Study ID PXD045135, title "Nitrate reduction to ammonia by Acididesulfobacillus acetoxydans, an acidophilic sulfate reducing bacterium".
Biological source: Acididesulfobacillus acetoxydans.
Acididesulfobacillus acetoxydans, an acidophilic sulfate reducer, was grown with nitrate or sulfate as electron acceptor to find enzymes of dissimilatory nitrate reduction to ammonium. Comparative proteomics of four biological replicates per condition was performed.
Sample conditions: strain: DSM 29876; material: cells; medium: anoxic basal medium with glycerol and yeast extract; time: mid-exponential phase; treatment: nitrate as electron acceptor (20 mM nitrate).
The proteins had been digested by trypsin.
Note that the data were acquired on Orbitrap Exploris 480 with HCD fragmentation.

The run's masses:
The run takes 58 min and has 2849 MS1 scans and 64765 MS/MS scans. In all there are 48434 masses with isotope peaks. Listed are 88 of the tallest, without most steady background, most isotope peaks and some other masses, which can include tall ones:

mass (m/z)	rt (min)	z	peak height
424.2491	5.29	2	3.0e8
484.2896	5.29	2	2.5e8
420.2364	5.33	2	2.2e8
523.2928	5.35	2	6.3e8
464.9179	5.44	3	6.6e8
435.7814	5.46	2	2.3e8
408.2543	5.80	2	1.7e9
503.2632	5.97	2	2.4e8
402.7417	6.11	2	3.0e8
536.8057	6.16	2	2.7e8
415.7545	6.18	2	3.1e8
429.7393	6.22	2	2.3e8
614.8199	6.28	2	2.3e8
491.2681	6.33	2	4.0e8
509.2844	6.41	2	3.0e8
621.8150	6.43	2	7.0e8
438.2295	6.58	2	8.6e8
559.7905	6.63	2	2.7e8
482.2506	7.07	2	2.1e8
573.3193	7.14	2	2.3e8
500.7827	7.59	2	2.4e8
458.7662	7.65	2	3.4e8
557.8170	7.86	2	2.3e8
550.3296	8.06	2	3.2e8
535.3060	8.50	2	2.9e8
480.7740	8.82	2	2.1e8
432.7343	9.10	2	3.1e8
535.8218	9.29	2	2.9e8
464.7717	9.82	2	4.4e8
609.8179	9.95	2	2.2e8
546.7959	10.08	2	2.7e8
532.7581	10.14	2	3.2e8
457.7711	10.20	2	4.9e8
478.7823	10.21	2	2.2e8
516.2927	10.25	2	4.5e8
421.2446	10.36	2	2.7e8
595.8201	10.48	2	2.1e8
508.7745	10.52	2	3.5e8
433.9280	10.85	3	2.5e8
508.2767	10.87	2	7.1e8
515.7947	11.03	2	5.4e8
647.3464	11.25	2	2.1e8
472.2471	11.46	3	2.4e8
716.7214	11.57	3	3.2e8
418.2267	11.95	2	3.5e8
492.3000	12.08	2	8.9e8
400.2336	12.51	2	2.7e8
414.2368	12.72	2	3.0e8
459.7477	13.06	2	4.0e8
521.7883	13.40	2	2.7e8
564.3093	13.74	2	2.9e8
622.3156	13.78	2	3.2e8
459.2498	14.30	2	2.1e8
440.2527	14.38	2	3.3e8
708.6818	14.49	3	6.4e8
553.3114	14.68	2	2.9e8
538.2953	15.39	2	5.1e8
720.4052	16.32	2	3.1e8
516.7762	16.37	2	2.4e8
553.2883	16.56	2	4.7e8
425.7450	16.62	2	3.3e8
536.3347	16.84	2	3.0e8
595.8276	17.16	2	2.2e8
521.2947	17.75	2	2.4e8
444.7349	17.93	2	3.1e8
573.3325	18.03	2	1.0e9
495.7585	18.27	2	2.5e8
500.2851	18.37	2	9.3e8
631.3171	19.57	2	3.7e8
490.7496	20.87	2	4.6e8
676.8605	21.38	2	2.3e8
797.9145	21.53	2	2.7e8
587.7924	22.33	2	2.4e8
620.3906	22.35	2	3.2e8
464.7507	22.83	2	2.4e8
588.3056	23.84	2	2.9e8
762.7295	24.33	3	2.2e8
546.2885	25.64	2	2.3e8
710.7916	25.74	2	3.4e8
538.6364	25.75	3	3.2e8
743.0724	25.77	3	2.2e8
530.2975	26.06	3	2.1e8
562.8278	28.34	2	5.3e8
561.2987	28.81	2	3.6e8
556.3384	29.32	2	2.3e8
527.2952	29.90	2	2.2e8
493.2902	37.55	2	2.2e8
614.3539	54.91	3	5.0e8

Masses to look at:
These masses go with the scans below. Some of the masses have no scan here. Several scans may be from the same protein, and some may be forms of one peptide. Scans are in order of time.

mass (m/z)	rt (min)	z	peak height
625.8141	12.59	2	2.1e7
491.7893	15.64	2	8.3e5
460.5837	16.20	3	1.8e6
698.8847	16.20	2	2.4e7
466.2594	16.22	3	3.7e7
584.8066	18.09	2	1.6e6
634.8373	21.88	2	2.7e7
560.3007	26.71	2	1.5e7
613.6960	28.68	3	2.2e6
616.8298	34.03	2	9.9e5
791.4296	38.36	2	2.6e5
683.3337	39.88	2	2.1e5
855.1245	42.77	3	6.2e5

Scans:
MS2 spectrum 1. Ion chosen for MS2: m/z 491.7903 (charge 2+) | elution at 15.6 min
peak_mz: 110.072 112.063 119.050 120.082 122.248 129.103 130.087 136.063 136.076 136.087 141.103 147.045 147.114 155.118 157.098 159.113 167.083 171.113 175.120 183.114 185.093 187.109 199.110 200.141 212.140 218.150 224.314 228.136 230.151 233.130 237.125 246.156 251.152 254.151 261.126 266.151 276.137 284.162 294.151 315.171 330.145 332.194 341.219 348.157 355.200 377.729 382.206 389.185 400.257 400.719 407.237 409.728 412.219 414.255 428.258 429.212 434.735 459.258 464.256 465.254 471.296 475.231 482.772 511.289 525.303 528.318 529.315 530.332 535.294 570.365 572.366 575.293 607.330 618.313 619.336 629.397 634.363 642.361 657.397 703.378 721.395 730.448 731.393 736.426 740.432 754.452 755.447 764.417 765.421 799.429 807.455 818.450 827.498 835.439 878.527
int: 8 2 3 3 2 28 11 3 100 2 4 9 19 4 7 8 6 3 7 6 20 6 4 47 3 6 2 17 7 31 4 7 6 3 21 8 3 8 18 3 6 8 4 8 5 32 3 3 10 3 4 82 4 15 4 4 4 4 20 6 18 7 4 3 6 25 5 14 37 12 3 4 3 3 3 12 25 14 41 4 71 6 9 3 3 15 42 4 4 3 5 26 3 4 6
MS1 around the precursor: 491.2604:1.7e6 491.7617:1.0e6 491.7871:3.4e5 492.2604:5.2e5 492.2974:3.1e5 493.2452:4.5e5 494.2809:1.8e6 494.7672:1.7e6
Suggested sequence: NILNPVGQK
Chance of being right: 98%
Alternatives: none found
Source protein: Peptidase S8/S53 domain protein (DEACI_0202, A0A8S0XA87)
Fragment matches: y1 (147.11); y3 (332.19); y5 (528.32); y6 (642.36); y7 (755.45); b2 (228.14); b3 (341.22); y1-H2O (129.10); y1-NH3 (130.09); y3-NH3 (315.17); y5-NH3 (511.29); b5-NH3 (535.29); b6-NH3 (634.36); b8-H2O (818.45); a2 (200.14)
Probable co-eluting peptide: VGPTVAAAVAK [z=2] - b2 (157.10); y2 (218.15); b3 (254.15); b4 (355.20); b6 (525.30); y6 (530.33); y8 (730.45); y9 (827.50)

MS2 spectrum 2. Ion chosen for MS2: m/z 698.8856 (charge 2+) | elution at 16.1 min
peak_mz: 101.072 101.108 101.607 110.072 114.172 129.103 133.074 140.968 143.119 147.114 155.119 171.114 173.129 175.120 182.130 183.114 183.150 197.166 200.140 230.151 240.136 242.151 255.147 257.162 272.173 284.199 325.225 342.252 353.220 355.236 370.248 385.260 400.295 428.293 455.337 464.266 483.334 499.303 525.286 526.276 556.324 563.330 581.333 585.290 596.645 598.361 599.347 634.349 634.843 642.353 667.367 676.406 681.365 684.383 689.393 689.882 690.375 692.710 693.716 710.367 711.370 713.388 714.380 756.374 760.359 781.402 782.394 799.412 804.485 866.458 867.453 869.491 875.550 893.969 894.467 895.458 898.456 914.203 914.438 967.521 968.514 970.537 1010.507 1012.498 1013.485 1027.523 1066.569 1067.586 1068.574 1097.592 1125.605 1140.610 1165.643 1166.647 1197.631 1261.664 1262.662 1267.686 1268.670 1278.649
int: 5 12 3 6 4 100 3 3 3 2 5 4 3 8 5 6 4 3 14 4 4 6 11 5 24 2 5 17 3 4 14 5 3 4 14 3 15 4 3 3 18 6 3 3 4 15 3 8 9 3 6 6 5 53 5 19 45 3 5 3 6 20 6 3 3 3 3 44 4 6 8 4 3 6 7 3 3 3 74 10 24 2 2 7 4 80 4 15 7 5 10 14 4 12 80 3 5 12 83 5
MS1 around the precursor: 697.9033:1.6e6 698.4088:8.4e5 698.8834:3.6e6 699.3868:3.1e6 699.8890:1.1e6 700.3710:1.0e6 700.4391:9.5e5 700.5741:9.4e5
Suggested sequence: KAGLLDDQGNLPR
Chance of being right: 99%
Alternatives: none found
Source protein: Guanine/hypoxanthine permease PbuG (DEACI_0278, A0A8S0XD00)
Fragment matches: y1 (175.12); y2 (272.17); y3 (385.26); y4 (499.30); y5 (556.32); y6 (684.38); y7 (799.41); y8 (914.44); y9 (1027.52); y10 (1140.61); y11 (1197.63); y12 (1268.67); y12++ (634.84); b2 (200.14); b3 (257.16); b4 (370.25); b5 (483.33); b6 (598.36); b7 (713.39); b11 (1125.61); y2-NH3 (255.15); y7-H2O (781.40); y9-NH3 (1010.51); b2-H2O (182.13); b2-NH3 (183.11); b3-NH3 (240.14); b4-NH3 (353.22); b6-NH3 (581.33); a1 (101.11); a4 (342.25); a5 (455.34); precursor-H2O++ (689.88); precursor-NH3++ (690.38); int GL-CO (143.12); int GL (171.11); int AGL (242.15); int GLL (284.20); int AGLL (355.24); imm(Q) (101.07)
Probable co-eluting peptide: KTVVTGVEMFRK [z=2] - y1 (147.11); b2 (230.15); b4 (428.29); y5 (710.37); y7 (866.46); y10 (1165.64)

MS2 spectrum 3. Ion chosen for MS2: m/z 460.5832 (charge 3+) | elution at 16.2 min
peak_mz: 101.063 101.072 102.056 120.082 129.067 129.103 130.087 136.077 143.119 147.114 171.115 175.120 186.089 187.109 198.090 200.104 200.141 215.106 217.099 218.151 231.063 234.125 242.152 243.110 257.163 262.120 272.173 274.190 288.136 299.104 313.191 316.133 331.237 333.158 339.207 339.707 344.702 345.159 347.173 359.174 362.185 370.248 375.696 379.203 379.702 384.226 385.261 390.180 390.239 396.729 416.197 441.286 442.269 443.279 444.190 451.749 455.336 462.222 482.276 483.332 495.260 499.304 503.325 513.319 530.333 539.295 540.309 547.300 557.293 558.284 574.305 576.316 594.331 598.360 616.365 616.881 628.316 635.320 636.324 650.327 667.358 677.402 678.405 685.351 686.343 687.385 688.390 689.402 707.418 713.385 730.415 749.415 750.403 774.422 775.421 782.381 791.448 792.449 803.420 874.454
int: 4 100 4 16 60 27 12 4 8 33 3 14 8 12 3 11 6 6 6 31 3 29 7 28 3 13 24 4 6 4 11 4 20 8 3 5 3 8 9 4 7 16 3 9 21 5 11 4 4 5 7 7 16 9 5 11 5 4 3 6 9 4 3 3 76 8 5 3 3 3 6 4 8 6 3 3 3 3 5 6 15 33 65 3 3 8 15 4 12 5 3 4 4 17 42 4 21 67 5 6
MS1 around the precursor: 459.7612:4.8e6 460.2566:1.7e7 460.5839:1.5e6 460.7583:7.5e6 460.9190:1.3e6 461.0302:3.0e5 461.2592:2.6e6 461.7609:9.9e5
Suggested sequence: KAGLLDDQ(-17.03)GNLPR
Chance of being right: 25%
Alternatives: KAGLLDDQGN(-17.03)LPR, 10%
Source protein: Guanine/hypoxanthine permease PbuG (DEACI_0278, A0A8S0XD00), if the peptide is right
Fragment matches (first sequence): y1 (175.12); y2 (272.17); y3 (385.26); y4 (499.30); y6 (667.36); y7 (782.38); b2 (200.14); b3 (257.16); b4 (370.25); b5 (483.33); b6 (598.36); b7 (713.39); y4-NH3 (482.28); y5-NH3 (539.30); y6-NH3 (650.33); b3-H2O++ (120.08); a5 (455.34)

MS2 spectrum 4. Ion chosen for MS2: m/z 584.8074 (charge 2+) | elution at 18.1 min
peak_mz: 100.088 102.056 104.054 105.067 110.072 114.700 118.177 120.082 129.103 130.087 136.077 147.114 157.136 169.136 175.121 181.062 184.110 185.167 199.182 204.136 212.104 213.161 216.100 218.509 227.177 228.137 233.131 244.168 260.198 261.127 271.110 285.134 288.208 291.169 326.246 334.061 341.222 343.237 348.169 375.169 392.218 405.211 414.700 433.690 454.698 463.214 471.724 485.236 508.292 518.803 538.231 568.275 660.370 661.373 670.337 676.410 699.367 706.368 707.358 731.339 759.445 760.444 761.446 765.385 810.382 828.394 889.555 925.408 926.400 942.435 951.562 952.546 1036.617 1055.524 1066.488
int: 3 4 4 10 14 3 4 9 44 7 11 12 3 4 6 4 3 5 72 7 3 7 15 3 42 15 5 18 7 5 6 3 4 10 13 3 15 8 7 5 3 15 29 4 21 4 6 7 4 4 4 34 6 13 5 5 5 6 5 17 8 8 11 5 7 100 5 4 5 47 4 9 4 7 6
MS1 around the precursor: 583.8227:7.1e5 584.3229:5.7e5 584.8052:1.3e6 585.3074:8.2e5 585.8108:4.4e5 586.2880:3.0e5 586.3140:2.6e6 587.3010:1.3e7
Suggested sequence: LLNPYYNSGK
Chance of being right: 99%
Alternatives: none found
Source protein: Elongator protein 3/MiaB/NifB (DEACI_0319, A0A8S0WDY6)
Fragment matches: y1 (147.11); y2 (204.14); y3 (291.17); y4 (405.21); y5 (568.28); y6 (731.34); y7 (828.39); y7++ (414.70); y8 (942.44); y8++ (471.72); y9 (1055.52); b2 (227.18); b3 (341.22); y1-H2O (129.10); y1-NH3 (130.09); y7-H2O (810.38); y8-NH3 (925.41); y8-NH3++ (463.21); a2 (199.18); int NP-CO (184.11); int NP (212.10); int LN (228.14); int PY-CO (233.13); int PY (261.13); int NPY (375.17); int NPYY (538.23); imm(Y) (136.08)

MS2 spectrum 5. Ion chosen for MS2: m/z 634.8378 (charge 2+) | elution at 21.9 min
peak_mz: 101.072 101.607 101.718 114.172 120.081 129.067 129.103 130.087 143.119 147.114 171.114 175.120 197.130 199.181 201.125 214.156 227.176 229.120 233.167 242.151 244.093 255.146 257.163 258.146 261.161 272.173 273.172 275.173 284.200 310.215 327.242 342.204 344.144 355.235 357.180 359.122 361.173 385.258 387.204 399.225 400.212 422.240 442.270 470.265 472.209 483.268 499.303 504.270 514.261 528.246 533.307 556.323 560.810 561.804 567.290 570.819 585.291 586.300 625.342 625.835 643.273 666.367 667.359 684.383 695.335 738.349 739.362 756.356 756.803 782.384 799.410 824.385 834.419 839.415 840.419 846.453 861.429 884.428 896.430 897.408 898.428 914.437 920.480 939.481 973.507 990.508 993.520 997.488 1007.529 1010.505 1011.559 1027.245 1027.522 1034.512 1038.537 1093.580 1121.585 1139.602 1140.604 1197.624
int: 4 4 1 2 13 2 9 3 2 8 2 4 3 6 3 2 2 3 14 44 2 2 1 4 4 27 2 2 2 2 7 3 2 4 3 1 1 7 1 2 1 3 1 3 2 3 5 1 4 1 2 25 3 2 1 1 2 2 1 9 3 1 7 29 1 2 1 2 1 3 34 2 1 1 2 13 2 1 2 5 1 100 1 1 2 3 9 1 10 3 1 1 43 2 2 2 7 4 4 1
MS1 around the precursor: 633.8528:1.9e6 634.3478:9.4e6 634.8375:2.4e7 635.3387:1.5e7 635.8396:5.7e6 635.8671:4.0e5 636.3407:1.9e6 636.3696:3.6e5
Relative to scan 2, this peptide measures about 128.10 Da lighter. The peaks in common include that scan's y4, y5, y6, y7, y8, y9, y10 and y11. Shifted by that mass: scan 2's b3 to 129.07 (b2 here), b4 to 242.15 (b3 here), b5 to 355.24 (b4 here), b6 to 470.27 (b5 here), b7 to 585.29 (b6 here).
Suggested sequence: AGLLDDQGNLPR
Chance of being right: 99%
Alternatives: none found
Source protein: Guanine/hypoxanthine permease PbuG (DEACI_0278, A0A8S0XD00)
Fragment matches: y1 (175.12); y2 (272.17); y3 (385.26); y4 (499.30); y5 (556.32); y6 (684.38); y7 (799.41); y7++ (400.21); y8 (914.44); y9 (1027.52); y9++ (514.26); y10 (1140.60); y11 (1197.62); b2 (129.07); b3 (242.15); b4 (355.24); b5 (470.27); b6 (585.29); y2-NH3 (255.15); y6-NH3 (667.36); y7-NH3 (782.38); y8-H2O (896.43); y8-NH3 (897.41); y9-NH3 (1010.51); y10-H2O++ (561.80); b7-H2O (695.34); a2 (101.07); a3 (214.16); a4 (327.24); a5 (442.27); precursor-H2O++ (625.84); int GL-CO (143.12); int GL (171.11); int LL-CO (199.18); int LD-CO (201.13); int LL (227.18); int LD (229.12); int DQ (244.09); int GLL (284.20); int LLD (342.20); int LDD (344.14); int DDQ (359.12); int GLLD (399.23); int LDDQ (472.21)
Probable co-eluting peptide: FLSLRNDFQK [z=2] - y1 (147.11); b2 (261.16); y2 (275.17); y3 (422.24); b7 (846.45); b8 (993.52); y8 (1007.53); b9 (1121.59)

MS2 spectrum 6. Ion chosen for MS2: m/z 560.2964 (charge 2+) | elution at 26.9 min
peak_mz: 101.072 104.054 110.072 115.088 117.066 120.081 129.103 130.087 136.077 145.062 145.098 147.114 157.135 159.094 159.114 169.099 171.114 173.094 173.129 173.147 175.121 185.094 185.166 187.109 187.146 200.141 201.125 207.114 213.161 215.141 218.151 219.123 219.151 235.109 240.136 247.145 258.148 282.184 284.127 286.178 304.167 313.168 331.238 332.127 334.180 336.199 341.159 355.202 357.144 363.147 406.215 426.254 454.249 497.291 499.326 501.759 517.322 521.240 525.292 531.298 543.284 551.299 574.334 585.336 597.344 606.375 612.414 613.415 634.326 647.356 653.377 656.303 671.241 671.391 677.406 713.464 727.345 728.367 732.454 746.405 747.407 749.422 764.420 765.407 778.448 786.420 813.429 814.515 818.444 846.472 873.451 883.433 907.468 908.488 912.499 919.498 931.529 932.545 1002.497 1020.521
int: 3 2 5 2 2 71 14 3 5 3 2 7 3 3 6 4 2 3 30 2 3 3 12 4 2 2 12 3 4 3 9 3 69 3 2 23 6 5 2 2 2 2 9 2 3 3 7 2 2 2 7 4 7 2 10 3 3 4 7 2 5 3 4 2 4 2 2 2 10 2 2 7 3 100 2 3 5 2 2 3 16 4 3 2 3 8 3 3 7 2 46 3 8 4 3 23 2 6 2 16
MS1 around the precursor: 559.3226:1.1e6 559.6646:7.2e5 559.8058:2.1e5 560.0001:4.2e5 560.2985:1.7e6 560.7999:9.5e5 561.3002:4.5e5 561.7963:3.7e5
Suggested sequence: VFSDPGWLAK
Chance of being right: 99%
Alternatives: none found
Source protein: Elongator protein 3/MiaB/NifB (DEACI_0319, A0A8S0WDY6)
Fragment matches: y1 (147.11); y2 (218.15); y3 (331.24); y5 (574.33); y6 (671.39); y6++ (336.20); y7 (786.42); y8 (873.45); y9 (1020.52); b2 (247.15); b3 (334.18); y1-H2O (129.10); y1-NH3 (130.09); y2-H2O (200.14); y2-NH3 (201.13); y9-H2O++ (501.76); a2 (219.15); precursor-H2O++ (551.30); int FS-CO (207.11); int FS (235.11); int SDPG (357.14); int PGWL (454.25); imm(F) (120.08); imm(W) (159.09)

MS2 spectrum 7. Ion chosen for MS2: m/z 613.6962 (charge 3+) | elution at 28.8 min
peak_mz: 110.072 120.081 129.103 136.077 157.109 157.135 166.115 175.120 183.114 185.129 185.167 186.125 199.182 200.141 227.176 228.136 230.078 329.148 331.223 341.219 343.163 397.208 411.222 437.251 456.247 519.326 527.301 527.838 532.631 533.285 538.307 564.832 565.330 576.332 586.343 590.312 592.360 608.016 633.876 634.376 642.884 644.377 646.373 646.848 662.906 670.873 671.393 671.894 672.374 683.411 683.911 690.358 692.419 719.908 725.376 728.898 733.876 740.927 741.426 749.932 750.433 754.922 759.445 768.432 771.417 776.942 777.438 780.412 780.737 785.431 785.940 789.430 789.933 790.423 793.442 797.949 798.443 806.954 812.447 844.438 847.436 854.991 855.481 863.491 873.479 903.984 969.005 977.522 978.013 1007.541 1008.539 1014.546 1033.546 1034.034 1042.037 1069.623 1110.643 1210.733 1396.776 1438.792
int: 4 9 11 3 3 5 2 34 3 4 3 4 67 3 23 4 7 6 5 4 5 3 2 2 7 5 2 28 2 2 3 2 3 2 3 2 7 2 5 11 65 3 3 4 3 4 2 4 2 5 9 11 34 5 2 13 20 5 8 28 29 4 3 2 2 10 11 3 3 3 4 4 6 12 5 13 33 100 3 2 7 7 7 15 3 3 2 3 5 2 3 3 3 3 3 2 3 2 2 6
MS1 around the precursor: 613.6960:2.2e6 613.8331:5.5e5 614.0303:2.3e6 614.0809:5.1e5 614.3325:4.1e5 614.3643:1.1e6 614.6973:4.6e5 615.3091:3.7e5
Suggested sequence: LLNDVTEPLLRPFRR
Chance of being right: 99%
Alternatives: none found
Source protein: YGGT family (DEACI_0172, A0A8S0X111)
Fragment matches: y1 (175.12); y2 (331.22); y2++ (166.12); y8++ (527.84); y9++ (592.36); y10++ (642.88); y11++ (692.42); y12++ (749.93); y13++ (806.95); y13+++ (538.31); y14++ (863.49); b2 (227.18); b3 (341.22); b4 (456.25); y1-H2O (157.11); y8-NH3++ (519.33); y10-H2O++ (633.88); y10-NH3++ (634.38); y11-H2O++ (683.41); y11-NH3++ (683.91); y12-H2O++ (740.93); y12-NH3++ (741.43); y13-H2O++ (797.95); y13-NH3++ (798.44); y14-NH3++ (854.99); a2 (199.18); precursor-NH3+++ (608.02); int LN-CO (200.14); int LN (228.14); int ND (230.08); int NDV (329.15); int LND (343.16); imm(F) (120.08); y12++ M+1 (750.43)

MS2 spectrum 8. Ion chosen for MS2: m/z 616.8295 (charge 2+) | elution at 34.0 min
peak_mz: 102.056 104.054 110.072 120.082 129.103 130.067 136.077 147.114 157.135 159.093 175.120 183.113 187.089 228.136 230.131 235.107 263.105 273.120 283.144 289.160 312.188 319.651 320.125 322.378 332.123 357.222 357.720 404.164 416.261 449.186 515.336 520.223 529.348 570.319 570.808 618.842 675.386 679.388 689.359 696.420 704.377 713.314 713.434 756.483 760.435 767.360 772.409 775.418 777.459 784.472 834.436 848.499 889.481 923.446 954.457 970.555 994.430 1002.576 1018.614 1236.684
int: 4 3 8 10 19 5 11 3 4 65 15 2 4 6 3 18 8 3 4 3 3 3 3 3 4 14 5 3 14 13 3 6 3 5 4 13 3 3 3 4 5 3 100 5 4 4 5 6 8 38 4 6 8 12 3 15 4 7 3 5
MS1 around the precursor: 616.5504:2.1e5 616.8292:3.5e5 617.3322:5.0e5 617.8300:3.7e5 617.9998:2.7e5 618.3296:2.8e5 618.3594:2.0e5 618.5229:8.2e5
Suggested sequence: DFWAPTLINR
Chance of being right: 99%
Alternatives: none found
Source protein: Trimethylamine methyltransferase MttB (DEACI_1266, A0A8S0VWA2)
Fragment matches: y1 (175.12); y2 (289.16); y4 (515.34); y6 (713.43); y6++ (357.22); y7 (784.47); y8 (970.56); b2 (263.11); b3 (449.19); b4 (520.22); a2 (235.11); int IN (228.14); imm(F) (120.08); imm(W) (159.09)

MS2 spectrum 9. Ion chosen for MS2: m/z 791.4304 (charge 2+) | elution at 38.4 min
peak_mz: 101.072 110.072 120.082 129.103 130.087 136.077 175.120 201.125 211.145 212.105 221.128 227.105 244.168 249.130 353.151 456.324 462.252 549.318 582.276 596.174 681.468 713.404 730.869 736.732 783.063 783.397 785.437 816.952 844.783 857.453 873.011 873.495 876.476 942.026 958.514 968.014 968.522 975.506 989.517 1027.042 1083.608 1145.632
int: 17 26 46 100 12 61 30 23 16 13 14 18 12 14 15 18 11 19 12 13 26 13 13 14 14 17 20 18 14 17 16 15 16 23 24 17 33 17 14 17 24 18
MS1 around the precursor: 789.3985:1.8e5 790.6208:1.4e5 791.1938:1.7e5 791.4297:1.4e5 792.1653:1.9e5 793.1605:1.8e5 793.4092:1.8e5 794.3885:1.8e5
Suggested sequence: no peptide assigned

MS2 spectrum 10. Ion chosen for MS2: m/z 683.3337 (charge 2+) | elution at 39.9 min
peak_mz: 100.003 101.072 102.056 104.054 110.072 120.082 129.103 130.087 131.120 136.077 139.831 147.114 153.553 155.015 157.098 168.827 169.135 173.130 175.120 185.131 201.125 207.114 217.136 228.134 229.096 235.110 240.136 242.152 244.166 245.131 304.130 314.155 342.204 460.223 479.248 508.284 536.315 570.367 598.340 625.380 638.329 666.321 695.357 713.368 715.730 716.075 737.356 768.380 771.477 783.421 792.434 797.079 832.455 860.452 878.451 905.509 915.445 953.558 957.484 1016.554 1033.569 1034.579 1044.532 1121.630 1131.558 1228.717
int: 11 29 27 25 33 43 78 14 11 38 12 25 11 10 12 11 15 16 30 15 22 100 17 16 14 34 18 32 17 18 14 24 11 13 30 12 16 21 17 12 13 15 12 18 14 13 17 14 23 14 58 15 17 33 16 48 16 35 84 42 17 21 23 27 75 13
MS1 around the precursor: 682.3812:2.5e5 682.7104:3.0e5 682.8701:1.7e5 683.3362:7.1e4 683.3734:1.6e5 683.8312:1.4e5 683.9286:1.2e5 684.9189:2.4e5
Suggested sequence: SFSSPFDFYLR
Chance of being right: 99%
Alternatives: none found
Source protein: Elongator protein 3/MiaB/NifB (DEACI_0319, A0A8S0WDY6)
Fragment matches: y1 (175.12); y4 (598.34); y5 (713.37); y7 (957.48); y7++ (479.25); y8 (1044.53); y9 (1131.56); b2 (235.11); y5-H2O (695.36); b3-H2O (304.13); a2 (207.11); imm(F) (120.08); imm(Y) (136.08)

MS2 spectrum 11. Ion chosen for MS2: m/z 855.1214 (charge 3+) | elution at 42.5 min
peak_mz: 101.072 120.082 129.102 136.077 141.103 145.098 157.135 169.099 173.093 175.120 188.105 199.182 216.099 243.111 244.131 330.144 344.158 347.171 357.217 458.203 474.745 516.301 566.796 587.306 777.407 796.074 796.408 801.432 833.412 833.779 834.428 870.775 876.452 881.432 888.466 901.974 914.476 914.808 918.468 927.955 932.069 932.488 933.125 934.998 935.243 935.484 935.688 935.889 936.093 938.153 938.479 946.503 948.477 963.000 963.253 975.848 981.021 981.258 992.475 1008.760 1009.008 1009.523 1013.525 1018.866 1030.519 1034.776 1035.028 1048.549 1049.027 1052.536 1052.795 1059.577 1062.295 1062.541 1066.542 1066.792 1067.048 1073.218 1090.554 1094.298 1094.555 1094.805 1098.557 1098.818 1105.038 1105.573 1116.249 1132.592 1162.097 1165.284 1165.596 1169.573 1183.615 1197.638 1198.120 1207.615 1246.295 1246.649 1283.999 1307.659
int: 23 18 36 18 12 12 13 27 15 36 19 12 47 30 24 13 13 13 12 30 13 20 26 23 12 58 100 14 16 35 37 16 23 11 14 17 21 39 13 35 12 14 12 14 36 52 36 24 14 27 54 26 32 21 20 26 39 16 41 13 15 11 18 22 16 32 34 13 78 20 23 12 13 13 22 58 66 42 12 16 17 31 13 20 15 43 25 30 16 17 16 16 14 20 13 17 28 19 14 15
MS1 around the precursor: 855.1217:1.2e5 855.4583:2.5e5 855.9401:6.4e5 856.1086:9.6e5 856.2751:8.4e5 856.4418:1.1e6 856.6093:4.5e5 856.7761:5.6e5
Suggested sequence: unknown

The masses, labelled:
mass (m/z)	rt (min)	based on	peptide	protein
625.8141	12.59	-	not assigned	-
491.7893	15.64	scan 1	NILNPVGQK	Peptidase S8/S53 domain protein (A0A8S0XA87)
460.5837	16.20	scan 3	KAGLLDDQ(-17.03)GNLPR (only a guess)	Guanine/hypoxanthine permease PbuG (A0A8S0XD00), if the peptide is right
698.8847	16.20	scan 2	KAGLLDDQGNLPR	Guanine/hypoxanthine permease PbuG (A0A8S0XD00)
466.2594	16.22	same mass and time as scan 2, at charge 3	KAGLLDDQGNLPR	Guanine/hypoxanthine permease PbuG (A0A8S0XD00)
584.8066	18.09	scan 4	LLNPYYNSGK	Elongator protein 3/MiaB/NifB (A0A8S0WDY6)
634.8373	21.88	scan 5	AGLLDDQGNLPR	Guanine/hypoxanthine permease PbuG (A0A8S0XD00)
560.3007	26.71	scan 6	VFSDPGWLAK	Elongator protein 3/MiaB/NifB (A0A8S0WDY6)
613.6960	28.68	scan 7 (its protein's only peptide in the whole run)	LLNDVTEPLLRPFRR	YGGT family (A0A8S0X111) (rests on one peptide)
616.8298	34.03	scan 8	DFWAPTLINR	Trimethylamine methyltransferase MttB (A0A8S0VWA2)
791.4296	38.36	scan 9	not assigned	-
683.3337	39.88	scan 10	SFSSPFDFYLR	Elongator protein 3/MiaB/NifB (A0A8S0WDY6)
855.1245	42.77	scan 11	not assigned	-

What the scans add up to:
- Scans 2 and 5: 2 peptides of Guanine/hypoxanthine permease PbuG (DEACI_0278, A0A8S0XD00). These scans cover residues 281-293 of its 445 residues. Scan 3 may belong here too.
- Scans 4, 6 and 10: 3 peptides of Elongator protein 3/MiaB/NifB (DEACI_0319, A0A8S0WDY6). These scans cover residues 434-443, 456-466 and 567-576 of its 645 residues.